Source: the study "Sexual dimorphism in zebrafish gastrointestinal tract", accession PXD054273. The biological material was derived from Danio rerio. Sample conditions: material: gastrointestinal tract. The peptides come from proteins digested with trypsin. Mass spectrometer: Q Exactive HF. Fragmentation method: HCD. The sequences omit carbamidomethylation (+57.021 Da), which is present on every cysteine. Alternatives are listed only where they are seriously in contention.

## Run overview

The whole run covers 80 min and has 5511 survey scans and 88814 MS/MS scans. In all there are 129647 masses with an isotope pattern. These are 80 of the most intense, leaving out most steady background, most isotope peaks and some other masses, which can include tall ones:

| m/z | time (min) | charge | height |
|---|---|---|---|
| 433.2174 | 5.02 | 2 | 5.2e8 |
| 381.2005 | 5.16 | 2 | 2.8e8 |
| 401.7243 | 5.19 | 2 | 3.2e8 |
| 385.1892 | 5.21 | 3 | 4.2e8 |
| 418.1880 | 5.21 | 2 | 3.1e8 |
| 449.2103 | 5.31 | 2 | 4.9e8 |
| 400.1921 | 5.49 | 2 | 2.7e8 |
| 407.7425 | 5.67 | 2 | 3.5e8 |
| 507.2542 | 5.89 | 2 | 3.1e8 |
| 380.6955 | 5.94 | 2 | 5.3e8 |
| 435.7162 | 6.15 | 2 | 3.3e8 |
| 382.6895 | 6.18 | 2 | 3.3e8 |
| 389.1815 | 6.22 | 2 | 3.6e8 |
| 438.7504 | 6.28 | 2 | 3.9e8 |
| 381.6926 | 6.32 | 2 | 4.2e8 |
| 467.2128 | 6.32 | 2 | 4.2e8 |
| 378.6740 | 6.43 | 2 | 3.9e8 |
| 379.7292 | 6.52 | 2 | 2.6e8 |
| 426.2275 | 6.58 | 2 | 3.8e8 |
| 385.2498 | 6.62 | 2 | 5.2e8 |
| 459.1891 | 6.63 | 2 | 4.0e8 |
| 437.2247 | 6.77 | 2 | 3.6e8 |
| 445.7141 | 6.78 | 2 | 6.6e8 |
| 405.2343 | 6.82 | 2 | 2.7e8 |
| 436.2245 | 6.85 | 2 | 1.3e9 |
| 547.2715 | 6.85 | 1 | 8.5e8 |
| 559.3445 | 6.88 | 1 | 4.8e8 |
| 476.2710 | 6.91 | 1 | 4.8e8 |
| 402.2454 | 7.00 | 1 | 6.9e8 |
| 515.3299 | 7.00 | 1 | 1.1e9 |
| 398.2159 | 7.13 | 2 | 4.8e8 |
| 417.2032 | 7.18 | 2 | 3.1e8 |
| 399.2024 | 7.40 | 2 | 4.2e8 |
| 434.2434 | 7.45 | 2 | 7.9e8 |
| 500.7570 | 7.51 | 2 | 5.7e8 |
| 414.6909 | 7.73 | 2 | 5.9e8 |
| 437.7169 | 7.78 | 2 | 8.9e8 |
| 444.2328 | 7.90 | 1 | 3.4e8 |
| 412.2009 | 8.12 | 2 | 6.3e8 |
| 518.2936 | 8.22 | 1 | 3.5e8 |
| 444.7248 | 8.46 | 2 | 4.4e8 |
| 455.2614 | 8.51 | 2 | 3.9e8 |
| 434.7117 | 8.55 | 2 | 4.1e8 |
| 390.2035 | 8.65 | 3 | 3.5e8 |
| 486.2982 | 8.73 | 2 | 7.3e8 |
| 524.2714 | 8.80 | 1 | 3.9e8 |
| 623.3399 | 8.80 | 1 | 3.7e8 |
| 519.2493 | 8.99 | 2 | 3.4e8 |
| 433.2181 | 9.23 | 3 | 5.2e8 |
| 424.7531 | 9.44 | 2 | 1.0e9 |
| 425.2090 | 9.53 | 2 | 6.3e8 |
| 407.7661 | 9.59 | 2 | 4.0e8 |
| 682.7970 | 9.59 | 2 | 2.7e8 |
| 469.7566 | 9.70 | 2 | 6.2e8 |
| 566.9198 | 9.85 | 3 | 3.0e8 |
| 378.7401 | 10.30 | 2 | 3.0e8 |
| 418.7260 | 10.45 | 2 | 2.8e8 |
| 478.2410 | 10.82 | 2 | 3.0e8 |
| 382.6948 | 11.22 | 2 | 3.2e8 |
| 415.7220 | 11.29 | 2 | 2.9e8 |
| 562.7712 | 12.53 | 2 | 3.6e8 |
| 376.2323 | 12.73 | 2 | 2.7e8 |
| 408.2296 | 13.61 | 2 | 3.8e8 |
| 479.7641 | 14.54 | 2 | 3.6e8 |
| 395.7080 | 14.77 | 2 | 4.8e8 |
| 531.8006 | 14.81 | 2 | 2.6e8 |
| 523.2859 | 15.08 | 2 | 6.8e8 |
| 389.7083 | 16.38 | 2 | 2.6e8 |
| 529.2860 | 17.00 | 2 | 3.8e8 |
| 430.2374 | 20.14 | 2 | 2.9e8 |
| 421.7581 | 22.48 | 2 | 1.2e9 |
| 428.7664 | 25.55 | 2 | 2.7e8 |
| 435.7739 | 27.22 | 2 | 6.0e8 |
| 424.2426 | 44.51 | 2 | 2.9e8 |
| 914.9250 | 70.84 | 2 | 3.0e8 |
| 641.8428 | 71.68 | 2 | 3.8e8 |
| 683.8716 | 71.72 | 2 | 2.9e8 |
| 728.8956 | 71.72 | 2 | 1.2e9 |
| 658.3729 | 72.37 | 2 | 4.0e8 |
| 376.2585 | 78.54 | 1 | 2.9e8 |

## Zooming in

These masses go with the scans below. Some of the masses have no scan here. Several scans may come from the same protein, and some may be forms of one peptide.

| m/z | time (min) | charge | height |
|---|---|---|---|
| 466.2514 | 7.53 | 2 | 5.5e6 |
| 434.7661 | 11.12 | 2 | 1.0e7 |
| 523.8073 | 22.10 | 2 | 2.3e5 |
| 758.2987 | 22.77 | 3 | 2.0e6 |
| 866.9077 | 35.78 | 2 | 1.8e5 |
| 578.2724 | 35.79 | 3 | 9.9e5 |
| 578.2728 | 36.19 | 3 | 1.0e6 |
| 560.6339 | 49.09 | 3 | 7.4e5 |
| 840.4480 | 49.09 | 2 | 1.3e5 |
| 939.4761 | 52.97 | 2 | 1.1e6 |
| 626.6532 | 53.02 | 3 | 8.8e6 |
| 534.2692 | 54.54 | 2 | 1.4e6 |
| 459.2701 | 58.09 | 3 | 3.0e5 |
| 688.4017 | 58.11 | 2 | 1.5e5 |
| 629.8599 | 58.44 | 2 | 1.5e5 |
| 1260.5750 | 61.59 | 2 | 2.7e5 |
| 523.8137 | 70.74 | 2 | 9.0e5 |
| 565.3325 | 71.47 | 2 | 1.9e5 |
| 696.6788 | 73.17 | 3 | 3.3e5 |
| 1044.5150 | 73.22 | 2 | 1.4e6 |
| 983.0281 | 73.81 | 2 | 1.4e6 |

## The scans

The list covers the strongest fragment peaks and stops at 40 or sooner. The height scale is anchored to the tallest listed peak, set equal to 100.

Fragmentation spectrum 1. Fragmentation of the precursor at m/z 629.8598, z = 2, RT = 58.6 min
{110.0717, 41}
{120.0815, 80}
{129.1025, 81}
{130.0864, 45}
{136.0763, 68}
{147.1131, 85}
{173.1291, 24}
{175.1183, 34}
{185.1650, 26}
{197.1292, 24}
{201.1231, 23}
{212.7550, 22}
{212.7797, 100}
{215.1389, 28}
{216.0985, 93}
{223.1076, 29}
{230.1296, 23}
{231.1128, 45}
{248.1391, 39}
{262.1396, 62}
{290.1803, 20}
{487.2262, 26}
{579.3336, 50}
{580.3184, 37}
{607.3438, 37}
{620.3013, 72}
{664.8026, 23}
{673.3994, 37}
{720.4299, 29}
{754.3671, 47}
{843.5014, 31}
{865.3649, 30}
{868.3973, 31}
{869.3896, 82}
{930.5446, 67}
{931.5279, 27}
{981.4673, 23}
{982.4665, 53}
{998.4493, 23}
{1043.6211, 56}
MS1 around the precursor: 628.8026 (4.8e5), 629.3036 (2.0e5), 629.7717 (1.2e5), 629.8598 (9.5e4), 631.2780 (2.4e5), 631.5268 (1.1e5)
Fragment ions: 175.1183 -> y(1) +R, 673.3994 -> y(6), 843.5014 -> y(8) +GI, 930.5446 -> y(9) +S, 1043.6211 -> y(10) +I, 216.0985 -> b(2) +SQ
First choice: SQISGIVATLNR (fairly confident)
Protein: Uncharacterized protein si:dkey-250d21.1 (si:dkey-250d21.1, A0A8M1RR96)

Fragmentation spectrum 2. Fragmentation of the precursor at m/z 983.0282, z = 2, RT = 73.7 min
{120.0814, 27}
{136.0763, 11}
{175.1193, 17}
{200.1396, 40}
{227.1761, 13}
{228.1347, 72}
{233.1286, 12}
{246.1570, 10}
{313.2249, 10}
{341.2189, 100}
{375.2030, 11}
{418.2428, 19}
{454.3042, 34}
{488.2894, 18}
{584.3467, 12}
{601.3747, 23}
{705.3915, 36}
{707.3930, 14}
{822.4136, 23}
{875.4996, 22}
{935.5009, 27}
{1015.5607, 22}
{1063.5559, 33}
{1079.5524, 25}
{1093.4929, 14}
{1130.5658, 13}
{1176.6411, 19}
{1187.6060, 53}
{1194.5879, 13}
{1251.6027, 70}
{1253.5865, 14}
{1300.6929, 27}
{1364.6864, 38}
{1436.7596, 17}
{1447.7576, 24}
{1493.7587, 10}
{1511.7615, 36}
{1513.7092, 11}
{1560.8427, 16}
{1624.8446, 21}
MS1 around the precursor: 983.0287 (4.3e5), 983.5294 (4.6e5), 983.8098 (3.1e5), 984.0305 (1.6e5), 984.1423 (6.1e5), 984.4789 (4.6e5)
Fragment ions: 175.1193 -> y(1) +R, 246.1570 -> y(2) +A, 418.2428 -> y(4) +TA, 705.3915 -> y(7) +STV, 875.4996 -> y(9) +GI, 1079.5524 -> y(11) +GM(ox), 1194.5879 -> y(12) +D, 1251.6027 -> y(13) +G, 1364.6864 -> y(14) +L, 1511.7615 -> y(15) +F, 1624.8446 -> y(16) +L, 228.1347 -> b(2) +NL, 341.2189 -> b(3) +I, 454.3042 -> b(4) +L, 601.3747 -> b(5) +F, 1015.5607 -> y(11)-CH4SO, 1187.6060 -> y(13)-CH4SO, 1300.6929 -> y(14)-CH4SO, 1447.7576 -> y(15)-CH4SO, 1493.7587 -> y(15)-H2O, 1560.8427 -> y(16)-CH4SO, 584.3467 -> b(5)-NH3, 1130.5658 -> b(11)-NH3, 200.1396 -> a(2), 313.2249 -> a(3), 227.1761 -> internal LI, 120.0814 -> imm(F)
First choice: NLILFLGDGM(ox)GISTVTAAR (confident)
Protein: alkaline phosphatase (alpi.2, Q4QRJ9)
Looks chimeric with: LPAQFGSSM(ox)SAFESGPYIQLDTNFGLR [z=3] - 822.4136 -> y(7), 935.5009 -> y(8), 1063.5559 -> y(9), 1176.6411 -> y(10), 1436.7596 -> y(12)

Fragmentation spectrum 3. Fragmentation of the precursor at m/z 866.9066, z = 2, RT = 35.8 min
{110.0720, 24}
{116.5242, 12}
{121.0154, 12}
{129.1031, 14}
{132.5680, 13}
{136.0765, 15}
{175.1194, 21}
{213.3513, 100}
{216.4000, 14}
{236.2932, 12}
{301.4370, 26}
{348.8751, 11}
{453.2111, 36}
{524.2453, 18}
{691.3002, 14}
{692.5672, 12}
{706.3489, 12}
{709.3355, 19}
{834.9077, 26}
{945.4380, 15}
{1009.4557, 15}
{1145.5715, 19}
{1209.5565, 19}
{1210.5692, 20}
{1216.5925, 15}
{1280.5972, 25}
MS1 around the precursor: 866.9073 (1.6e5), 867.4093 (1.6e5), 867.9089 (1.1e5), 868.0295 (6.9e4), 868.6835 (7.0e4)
Fragment ions: 175.1194 -> y(1) +R, 1009.4557 -> y(8), 1209.5565 -> y(10) +SL, 1280.5972 -> y(11) +A, 709.3355 -> y(12)++ +H, 453.2111 -> b(4), 524.2453 -> b(5) +A, 1145.5715 -> y(10)-CH4SO, 706.3489 -> b(7)-H2O, 834.9077 -> precursor-CH4SO++, 110.0720 -> imm(H), 1210.5692 -> y(10) M+1
First choice: DSLHASLSM(ox)TFNTHR (fairly confident)
Protein: alkaline phosphatase (alpi.2, Q4QRJ9)

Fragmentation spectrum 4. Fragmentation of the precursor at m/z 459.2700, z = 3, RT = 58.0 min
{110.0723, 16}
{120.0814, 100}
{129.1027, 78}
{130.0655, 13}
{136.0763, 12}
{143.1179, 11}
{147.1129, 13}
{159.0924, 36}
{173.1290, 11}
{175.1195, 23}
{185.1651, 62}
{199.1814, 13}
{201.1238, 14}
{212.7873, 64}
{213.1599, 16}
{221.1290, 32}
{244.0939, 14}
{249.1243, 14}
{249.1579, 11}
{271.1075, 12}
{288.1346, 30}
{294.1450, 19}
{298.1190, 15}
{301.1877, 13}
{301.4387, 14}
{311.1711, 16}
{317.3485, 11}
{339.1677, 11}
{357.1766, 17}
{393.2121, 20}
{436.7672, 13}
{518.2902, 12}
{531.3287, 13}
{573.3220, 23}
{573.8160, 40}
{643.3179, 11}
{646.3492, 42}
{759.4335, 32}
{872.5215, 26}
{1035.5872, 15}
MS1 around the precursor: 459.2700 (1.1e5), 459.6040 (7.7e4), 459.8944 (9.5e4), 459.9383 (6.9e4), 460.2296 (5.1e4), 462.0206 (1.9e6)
Fragment ions: 175.1195 -> y(1) +R, 531.3287 -> y(4) +EVK, 646.3492 -> y(5) +D, 759.4335 -> y(6) +I, 872.5215 -> y(7) +L, 436.7672 -> y(7)++, 1035.5872 -> y(8) +Y, 518.2902 -> y(8)++, 213.1599 -> b(2) +VL, 573.3220 -> y(9)-H2O++, 573.8160 -> y(9)-NH3++, 185.1651 -> a(2), 136.0763 -> imm(Y)
First choice: VLQYLIDEVKR (confident)
Protein: Uncharacterized protein si:dkey-250d21.1 (si:dkey-250d21.1, A0A8M1RR96)

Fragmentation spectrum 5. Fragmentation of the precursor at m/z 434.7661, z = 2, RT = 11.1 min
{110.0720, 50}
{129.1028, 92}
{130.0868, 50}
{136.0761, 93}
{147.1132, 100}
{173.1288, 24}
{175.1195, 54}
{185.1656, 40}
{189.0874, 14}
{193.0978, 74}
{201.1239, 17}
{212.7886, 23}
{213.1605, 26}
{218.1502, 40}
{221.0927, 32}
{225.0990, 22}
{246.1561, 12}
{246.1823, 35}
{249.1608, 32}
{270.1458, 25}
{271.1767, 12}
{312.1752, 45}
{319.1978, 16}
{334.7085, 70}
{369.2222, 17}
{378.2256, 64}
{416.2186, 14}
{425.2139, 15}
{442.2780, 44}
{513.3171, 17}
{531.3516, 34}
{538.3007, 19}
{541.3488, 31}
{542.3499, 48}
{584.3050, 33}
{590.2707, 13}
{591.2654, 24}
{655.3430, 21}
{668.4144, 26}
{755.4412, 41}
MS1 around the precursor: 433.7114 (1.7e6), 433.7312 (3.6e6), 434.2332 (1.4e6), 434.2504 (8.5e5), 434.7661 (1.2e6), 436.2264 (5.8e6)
Fragment ions: 147.1132 -> y(1) +K, 531.3516 -> y(5), 538.3007 -> b(5), 129.1028 -> y(1)-H2O, 130.0868 -> y(1)-NH3, 201.1239 -> y(4)-NH3++, 110.0720 -> imm(H)
First choice: HISISALK (tentative)
Protein: Dual specificity protein phosphatase 12 isoform X1 (dusp12, A0AC58H499), if the peptide is right

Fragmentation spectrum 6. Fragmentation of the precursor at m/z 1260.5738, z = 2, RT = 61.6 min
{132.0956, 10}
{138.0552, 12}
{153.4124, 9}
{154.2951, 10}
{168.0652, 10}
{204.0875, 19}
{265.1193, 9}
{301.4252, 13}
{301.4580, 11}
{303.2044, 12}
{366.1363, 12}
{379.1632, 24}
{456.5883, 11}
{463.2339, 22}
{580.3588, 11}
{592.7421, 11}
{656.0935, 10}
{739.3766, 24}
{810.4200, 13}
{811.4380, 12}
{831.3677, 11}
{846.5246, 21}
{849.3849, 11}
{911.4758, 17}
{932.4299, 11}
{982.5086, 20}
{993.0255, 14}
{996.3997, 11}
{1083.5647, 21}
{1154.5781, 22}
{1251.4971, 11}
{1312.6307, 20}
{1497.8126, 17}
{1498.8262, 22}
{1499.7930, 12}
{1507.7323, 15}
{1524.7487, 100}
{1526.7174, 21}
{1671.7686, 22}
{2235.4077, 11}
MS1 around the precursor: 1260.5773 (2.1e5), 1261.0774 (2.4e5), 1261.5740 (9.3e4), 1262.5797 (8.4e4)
Fragment ions: 303.2044 -> y(3) +GVK, 463.2339 -> y(4) +C, 739.3766 -> y(6) +YL, 810.4200 -> y(7) +A, 911.4758 -> y(8) +T, 982.5086 -> y(9) +A, 1083.5647 -> y(10) +T, 1154.5781 -> y(11) +A, 1312.6307 -> y(13) +SA, 1524.7487 -> y(15) +PD, 1671.7686 -> y(16) +M(ox), 265.1193 -> b(2) +TY, 379.1632 -> b(3) +N, 849.3849 -> b(7), 996.3997 -> b(8) +M(ox), 1507.7323 -> y(15)-NH3, 831.3677 -> b(7)-H2O
First choice: TYNVDQQM(ox)PDSAATATAYLCGVK (confident)
Protein: alkaline phosphatase (alpi.2, Q4QRJ9)

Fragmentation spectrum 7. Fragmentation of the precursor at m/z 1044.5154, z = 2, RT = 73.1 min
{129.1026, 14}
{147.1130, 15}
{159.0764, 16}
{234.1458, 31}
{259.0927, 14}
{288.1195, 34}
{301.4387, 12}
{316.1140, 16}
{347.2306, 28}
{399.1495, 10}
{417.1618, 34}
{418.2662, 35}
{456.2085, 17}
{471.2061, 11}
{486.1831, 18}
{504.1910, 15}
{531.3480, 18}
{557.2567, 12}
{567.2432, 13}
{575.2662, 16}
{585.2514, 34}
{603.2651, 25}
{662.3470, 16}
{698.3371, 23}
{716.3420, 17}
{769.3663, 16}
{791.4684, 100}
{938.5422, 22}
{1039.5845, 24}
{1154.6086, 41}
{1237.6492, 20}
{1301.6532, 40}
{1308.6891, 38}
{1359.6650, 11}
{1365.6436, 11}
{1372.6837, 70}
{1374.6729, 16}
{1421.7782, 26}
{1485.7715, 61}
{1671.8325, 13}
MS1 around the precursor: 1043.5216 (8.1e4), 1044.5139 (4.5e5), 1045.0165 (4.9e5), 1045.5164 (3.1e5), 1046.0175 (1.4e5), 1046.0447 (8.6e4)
Fragment ions: 147.1130 -> y(1) +K, 234.1458 -> y(2) +S, 347.2306 -> y(3) +L, 418.2662 -> y(4) +A, 531.3480 -> y(5) +L, 791.4684 -> y(7) +PY, 938.5422 -> y(8) +F, 1039.5845 -> y(9) +T, 1154.6086 -> y(10) +D, 1301.6532 -> y(11) +M(ox), 1372.6837 -> y(12) +A, 1485.7715 -> y(13) +L, 159.0764 -> b(2) +TG, 288.1195 -> b(3) +E, 417.1618 -> b(4) +E, 504.1910 -> b(5) +S, 603.2651 -> b(6) +V, 716.3420 -> b(7) +L, 129.1026 -> y(1)-H2O, 1237.6492 -> y(11)-CH4SO, 1308.6891 -> y(12)-CH4SO, 1421.7782 -> y(13)-CH4SO, 399.1495 -> b(4)-H2O, 486.1831 -> b(5)-H2O, 585.2514 -> b(6)-H2O, 698.3371 -> b(7)-H2O, 769.3663 -> b(8)-H2O, 575.2662 -> a(6), 259.0927 -> internal EE, 316.1140 -> internal GEE
First choice: TGEESVLAM(ox)DTFPYLALSK (confident)
Protein: alkaline phosphatase (alpi.2, Q4QRJ9)

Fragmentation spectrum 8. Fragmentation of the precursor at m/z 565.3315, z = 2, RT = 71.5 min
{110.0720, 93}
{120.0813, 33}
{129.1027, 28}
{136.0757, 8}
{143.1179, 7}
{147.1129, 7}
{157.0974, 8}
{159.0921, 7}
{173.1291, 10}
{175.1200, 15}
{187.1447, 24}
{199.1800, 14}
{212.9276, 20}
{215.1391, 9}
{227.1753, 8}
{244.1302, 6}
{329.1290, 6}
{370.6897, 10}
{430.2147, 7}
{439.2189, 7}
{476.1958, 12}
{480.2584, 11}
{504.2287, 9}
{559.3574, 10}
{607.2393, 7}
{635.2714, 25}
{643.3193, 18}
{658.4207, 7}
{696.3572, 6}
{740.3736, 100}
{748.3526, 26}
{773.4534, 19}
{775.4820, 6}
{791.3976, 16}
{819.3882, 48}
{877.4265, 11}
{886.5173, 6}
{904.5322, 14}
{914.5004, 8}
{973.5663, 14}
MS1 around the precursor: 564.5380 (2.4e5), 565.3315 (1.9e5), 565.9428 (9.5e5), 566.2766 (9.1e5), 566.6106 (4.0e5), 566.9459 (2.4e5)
Fragment ions: 175.1200 -> y(1) +R, 559.3574 -> y(5), 658.4207 -> y(6) +V, 773.4534 -> y(7) +D, 973.5663 -> y(9) +SL, 157.0974 -> b(2) +GV, 244.1302 -> b(3) +S, 129.1027 -> a(2)
First choice: GVSLDVLSALR (confident)
Protein: Uncharacterized protein si:dkey-250d21.1 (si:dkey-250d21.1, A0A8M1RR96)

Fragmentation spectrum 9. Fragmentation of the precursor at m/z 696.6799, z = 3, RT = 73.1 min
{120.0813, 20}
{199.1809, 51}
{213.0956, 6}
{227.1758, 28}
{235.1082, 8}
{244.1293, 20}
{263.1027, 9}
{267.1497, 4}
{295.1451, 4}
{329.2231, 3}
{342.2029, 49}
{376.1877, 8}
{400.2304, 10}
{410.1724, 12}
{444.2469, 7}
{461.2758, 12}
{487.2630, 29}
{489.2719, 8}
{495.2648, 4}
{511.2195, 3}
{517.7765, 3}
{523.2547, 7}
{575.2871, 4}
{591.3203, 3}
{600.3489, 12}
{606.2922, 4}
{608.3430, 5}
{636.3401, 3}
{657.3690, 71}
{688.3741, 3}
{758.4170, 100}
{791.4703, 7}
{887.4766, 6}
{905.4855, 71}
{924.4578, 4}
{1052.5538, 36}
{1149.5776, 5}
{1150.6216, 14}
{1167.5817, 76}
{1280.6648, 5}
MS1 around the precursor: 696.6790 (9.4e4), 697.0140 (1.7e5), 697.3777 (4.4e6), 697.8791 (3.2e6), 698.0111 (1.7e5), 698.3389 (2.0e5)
Fragment ions: 791.4703 -> y(7), 329.2231 -> y(3)-H2O, 120.0813 -> imm(F)
First choice: TGEESVLAM(ox)DTFPYLALSK (tentative)
Protein: alkaline phosphatase (alpi.2, Q4QRJ9), if the peptide is right

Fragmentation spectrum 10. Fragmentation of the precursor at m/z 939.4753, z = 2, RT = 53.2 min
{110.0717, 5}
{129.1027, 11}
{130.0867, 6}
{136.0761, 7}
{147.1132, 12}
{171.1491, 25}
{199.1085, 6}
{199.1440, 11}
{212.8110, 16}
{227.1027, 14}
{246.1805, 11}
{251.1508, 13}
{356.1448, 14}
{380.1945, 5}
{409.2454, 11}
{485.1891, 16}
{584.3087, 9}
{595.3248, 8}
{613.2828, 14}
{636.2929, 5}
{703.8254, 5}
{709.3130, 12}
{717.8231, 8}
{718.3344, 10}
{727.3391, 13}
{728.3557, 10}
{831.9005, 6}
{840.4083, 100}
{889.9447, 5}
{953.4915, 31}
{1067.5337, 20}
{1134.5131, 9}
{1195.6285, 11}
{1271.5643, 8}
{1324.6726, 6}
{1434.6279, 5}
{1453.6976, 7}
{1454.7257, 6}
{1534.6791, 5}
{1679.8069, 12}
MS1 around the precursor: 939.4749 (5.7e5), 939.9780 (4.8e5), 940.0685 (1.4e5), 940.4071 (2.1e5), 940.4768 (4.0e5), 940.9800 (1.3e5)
Fragment ions: 147.1132 -> y(1) +K, 246.1805 -> y(2) +V, 409.2454 -> y(3) +Y, 595.3248 -> y(4) +W, 953.4915 -> y(7) +PNF, 1067.5337 -> y(8) +N, 1195.6285 -> y(9) +K, 1324.6726 -> y(10) +E, 1679.8069 -> y(13) +PEE, 840.4083 -> y(13)++, 889.9447 -> y(14)++ +V, 199.1440 -> b(2) +VV, 129.1027 -> y(1)-H2O, 130.0867 -> y(1)-NH3, 831.9005 -> y(13)-NH3++, 171.1491 -> a(2), 199.1085 -> internal PE-CO, 227.1027 -> internal PE, 356.1448 -> internal PEE, 485.1891 -> internal PEEE, 613.2828 -> internal PEEEK, 136.0761 -> imm(Y)
First choice: VVPEEEKNPNFWYVK (confident)
Protein: alkaline phosphatase (alpi.2, Q4QRJ9)

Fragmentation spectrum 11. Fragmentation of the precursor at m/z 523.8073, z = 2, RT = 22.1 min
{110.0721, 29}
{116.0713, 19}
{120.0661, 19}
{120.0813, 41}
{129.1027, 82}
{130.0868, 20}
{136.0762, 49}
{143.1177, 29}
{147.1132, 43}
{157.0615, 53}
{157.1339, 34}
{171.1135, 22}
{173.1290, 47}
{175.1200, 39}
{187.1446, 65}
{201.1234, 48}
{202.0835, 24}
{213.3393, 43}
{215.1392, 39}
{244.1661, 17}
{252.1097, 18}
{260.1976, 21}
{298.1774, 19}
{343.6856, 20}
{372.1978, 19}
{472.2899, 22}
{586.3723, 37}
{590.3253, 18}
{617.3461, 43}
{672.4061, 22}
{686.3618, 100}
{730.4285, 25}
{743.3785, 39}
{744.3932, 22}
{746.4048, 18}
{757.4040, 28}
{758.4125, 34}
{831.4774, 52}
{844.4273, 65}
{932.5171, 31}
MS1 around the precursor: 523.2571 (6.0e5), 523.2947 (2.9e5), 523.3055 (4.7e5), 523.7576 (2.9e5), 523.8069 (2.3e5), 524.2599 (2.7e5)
Fragment ions: 147.1132 -> y(1) +K, 260.1976 -> y(2) +I, 617.3461 -> y(5) +YGH, 730.4285 -> y(6) +L, 831.4774 -> y(7) +T, 932.5171 -> y(8) +T, 215.1392 -> b(2) +IT, 129.1027 -> y(1)-H2O, 130.0868 -> y(1)-NH3, 298.1774 -> b(3)-H2O, 187.1446 -> a(2), 110.0721 -> imm(H), 136.0762 -> imm(Y)
First choice: ITTLYGHIK selected as M+1 (confident)
Protein: Uncharacterized protein si:dkey-250d21.1 (si:dkey-250d21.1, A0A8M1RR96)

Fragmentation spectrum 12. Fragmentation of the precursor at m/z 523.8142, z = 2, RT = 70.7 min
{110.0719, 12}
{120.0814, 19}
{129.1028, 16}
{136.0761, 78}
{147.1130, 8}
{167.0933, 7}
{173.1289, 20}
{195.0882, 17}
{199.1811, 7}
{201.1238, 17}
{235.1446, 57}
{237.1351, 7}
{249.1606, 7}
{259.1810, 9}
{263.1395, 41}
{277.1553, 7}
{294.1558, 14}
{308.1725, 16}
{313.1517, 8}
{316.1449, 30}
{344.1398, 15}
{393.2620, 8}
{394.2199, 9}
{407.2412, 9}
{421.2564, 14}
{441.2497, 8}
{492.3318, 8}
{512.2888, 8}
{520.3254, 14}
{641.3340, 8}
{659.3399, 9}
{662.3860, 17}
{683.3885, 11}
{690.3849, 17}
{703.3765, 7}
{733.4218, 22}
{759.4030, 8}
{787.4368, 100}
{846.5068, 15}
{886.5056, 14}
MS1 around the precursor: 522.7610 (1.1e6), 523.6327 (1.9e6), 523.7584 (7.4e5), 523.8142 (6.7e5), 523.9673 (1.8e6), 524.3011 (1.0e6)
Fragment ions: 662.3860 -> y(6), 733.4218 -> y(7) +A, 846.5068 -> y(8) +L, 201.1238 -> b(2) +SL, 173.1289 -> a(2)
First choice: SLLASLSSLR (fairly confident)
Protein: Uncharacterized protein si:dkey-250d21.1 (si:dkey-250d21.1, A0A8M1RR96)
Looks chimeric with: VYLIGHVPPGLFEK [z=3] - 147.1130 -> y(1), 263.1395 -> b(2), 683.3885 -> b(6), 690.3849 -> y(6), 787.4368 -> y(7), 886.5056 -> y(8)

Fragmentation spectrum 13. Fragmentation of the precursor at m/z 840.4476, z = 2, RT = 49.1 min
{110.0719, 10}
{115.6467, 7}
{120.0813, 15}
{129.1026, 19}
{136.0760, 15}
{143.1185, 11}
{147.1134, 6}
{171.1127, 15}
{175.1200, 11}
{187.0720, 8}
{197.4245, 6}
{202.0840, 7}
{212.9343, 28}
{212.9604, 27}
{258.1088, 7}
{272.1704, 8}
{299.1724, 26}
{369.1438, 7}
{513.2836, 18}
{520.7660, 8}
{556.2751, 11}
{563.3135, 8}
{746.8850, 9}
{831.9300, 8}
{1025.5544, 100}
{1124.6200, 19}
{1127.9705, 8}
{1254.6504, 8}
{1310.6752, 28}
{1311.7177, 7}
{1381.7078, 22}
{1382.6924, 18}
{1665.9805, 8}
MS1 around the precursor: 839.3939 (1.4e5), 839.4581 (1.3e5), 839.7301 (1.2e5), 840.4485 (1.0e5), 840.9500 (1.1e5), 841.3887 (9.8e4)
Fragment ions: 175.1200 -> y(1) +R, 1025.5544 -> y(8), 513.2836 -> y(8)++, 1124.6200 -> y(9) +V, 1310.6752 -> y(11) +GE, 1381.7078 -> y(12) +A, 171.1127 -> b(2) +AV, 299.1724 -> b(3) +Q, 556.2751 -> b(6) +AGE, 746.8850 -> y(13)-NH3++, 143.1185 -> a(2), 831.9300 -> precursor-NH3++, 187.0720 -> internal GE, 258.1088 -> internal AGE, 110.0719 -> imm(H), 120.0813 -> imm(F)
First choice: AVQAGEVPFNHEILR (fairly confident)
Protein: COP9 signalosome complex subunit 6 isoform X1 (cops6, A0AC58H6A9)

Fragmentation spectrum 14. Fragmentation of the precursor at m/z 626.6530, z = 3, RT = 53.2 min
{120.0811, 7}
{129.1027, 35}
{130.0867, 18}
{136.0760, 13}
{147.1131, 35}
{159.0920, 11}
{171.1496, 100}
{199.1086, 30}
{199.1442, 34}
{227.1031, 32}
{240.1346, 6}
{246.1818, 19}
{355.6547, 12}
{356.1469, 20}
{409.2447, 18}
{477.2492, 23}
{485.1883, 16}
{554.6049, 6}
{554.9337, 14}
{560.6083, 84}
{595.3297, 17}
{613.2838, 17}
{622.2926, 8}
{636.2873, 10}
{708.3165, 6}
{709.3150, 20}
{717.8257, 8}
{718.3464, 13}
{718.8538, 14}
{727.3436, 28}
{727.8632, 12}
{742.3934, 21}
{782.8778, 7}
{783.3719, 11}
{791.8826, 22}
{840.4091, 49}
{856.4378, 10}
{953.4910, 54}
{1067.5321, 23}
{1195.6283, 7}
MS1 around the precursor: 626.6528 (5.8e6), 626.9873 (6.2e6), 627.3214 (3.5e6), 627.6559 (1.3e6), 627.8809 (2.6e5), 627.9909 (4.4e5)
Same neutral mass as scan 10, at another charge and at about the same time. Recurring here: scan 10's y(1), y(2), y(3), y(4), y(7), y(8), y(9) and y(13)++.
Fragment ions: 147.1131 -> y(1) +K, 246.1818 -> y(2) +V, 409.2447 -> y(3) +Y, 595.3297 -> y(4) +W, 742.3934 -> y(5) +F, 856.4378 -> y(6) +N, 953.4910 -> y(7) +P, 477.2492 -> y(7)++, 1067.5321 -> y(8) +N, 1195.6283 -> y(9) +K, 791.8826 -> y(12)++ +EEE, 840.4091 -> y(13)++ +P, 560.6083 -> y(13)+++, 199.1442 -> b(2) +VV, 129.1027 -> y(1)-H2O, 130.0867 -> y(1)-NH3, 718.8538 -> y(11)-NH3++, 782.8778 -> y(12)-H2O++, 783.3719 -> y(12)-NH3++, 171.1496 -> a(2), 199.1086 -> internal PE-CO, 227.1031 -> internal PE, 356.1469 -> internal PEE, 485.1883 -> internal PEEE, 613.2838 -> internal PEEEK, 708.3165 -> internal PNFWY, 120.0811 -> imm(F), 136.0760 -> imm(Y), 159.0920 -> imm(W)
First choice: VVPEEEKNPNFWYVK (confident)
Protein: alkaline phosphatase (alpi.2, Q4QRJ9)

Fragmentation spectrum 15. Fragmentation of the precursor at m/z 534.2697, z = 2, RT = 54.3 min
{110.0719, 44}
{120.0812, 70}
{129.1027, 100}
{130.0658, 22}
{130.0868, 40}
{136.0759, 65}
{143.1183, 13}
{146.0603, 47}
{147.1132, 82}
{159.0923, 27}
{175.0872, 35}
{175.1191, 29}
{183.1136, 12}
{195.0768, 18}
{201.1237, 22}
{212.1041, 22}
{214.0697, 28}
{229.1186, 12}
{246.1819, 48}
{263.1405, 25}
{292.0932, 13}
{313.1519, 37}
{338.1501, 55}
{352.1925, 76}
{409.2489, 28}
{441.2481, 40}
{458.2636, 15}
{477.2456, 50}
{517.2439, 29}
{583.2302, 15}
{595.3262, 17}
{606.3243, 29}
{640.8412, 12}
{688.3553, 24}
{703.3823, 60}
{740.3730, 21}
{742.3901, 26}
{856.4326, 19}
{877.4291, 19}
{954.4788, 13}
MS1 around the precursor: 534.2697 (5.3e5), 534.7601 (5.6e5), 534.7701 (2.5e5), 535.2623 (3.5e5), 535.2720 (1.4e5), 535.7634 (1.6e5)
Compared with scan 10, the neutral mass is about 810.41 Da lighter. The peaks in common include that scan's y(1), y(2), y(3) and y(4).
Fragment ions: 147.1132 -> y(1) +K, 246.1819 -> y(2) +V, 409.2489 -> y(3) +Y, 595.3262 -> y(4) +W, 742.3901 -> y(5) +F, 856.4326 -> y(6) +N, 477.2456 -> y(7)++ +P, 212.1041 -> b(2) +NP, 129.1027 -> y(1)-H2O, 130.0868 -> y(1)-NH3, 195.0768 -> b(2)-NH3, 120.0812 -> imm(F), 136.0759 -> imm(Y), 159.0923 -> imm(W)
First choice: NPNFWYVK (confident)
Protein: alkaline phosphatase (alpi.2, Q4QRJ9)

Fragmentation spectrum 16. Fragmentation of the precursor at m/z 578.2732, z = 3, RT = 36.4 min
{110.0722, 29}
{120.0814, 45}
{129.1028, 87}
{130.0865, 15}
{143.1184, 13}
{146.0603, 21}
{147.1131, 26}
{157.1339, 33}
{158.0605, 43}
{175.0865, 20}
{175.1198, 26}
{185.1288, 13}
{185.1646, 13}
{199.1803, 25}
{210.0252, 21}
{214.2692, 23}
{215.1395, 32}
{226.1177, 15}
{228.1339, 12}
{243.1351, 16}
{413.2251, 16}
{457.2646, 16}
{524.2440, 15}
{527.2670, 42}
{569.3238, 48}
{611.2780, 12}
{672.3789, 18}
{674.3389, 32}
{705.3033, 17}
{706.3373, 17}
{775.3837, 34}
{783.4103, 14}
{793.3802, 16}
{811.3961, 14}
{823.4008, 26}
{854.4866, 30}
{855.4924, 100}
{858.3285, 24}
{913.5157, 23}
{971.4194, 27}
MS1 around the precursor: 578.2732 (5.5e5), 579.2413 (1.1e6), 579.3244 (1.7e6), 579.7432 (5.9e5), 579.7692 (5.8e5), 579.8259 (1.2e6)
Fragment ions: 175.1198 -> y(1) +R, 413.2251 -> y(3) +TH, 527.2670 -> y(4) +N, 674.3389 -> y(5) +F, 775.3837 -> y(6) +T, 524.2440 -> b(5), 611.2780 -> b(6) +S, 811.3961 -> b(8) +LS, 793.3802 -> b(8)-H2O, 110.0722 -> imm(H), 120.0814 -> imm(F)
First choice: DSLHASLSM(ox)TFNTHR (confident)
Protein: alkaline phosphatase (alpi.2, Q4QRJ9)

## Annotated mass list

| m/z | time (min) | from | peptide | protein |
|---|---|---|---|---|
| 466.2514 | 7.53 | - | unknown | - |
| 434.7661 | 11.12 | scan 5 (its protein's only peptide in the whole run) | HISISALK (uncertain) | dusp12, if the peptide is right (rests on one peptide) |
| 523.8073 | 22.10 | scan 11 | ITTLYGHIK selected as M+1 | si:dkey-250d21.1 |
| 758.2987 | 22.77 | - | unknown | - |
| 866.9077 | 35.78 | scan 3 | DSLHASLSM(ox)TFNTHR | alpi.2 |
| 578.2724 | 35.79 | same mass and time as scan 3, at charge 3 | DSLHASLSM(ox)TFNTHR | alpi.2 |
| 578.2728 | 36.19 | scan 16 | DSLHASLSM(ox)TFNTHR | alpi.2 |
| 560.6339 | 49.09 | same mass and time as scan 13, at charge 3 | AVQAGEVPFNHEILR | cops6 |
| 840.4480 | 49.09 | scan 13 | AVQAGEVPFNHEILR | cops6 |
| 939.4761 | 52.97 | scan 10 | VVPEEEKNPNFWYVK | alpi.2 |
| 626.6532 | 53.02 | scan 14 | VVPEEEKNPNFWYVK | alpi.2 |
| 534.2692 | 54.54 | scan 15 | NPNFWYVK | alpi.2 |
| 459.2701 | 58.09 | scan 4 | VLQYLIDEVKR | si:dkey-250d21.1 |
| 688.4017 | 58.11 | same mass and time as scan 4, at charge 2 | VLQYLIDEVKR | si:dkey-250d21.1 |
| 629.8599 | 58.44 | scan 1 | SQISGIVATLNR | si:dkey-250d21.1 |
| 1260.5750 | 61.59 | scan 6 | TYNVDQQM(ox)PDSAATATAYLCGVK | alpi.2 |
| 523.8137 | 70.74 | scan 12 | SLLASLSSLR | si:dkey-250d21.1 |
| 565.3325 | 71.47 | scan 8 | GVSLDVLSALR | si:dkey-250d21.1 |
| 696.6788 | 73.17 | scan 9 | TGEESVLAM(ox)DTFPYLALSK (uncertain) | alpi.2, if the peptide is right |
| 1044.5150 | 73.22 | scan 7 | TGEESVLAM(ox)DTFPYLALSK | alpi.2 |
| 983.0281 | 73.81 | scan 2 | NLILFLGDGM(ox)GISTVTAAR | alpi.2 |

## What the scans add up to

- Scans 1, 4, 8, 11 and 12: 5 peptides of Uncharacterized protein si:dkey-250d21.1 (si:dkey-250d21.1, A0A8M1RR96). These scans cover residues 377-385, 554-564, 1088-1099, 3291-3300 and 3500-3510 of its 3614 residues.
- Scans 2, 3, 6, 7, 10, 14, 15 and 16: 6 peptides of alkaline phosphatase (alpi.2, Q4QRJ9). These scans cover residues 24-38, 41-55, 58-76 and 86-127 of its 521 residues. Scan 9 may belong here too.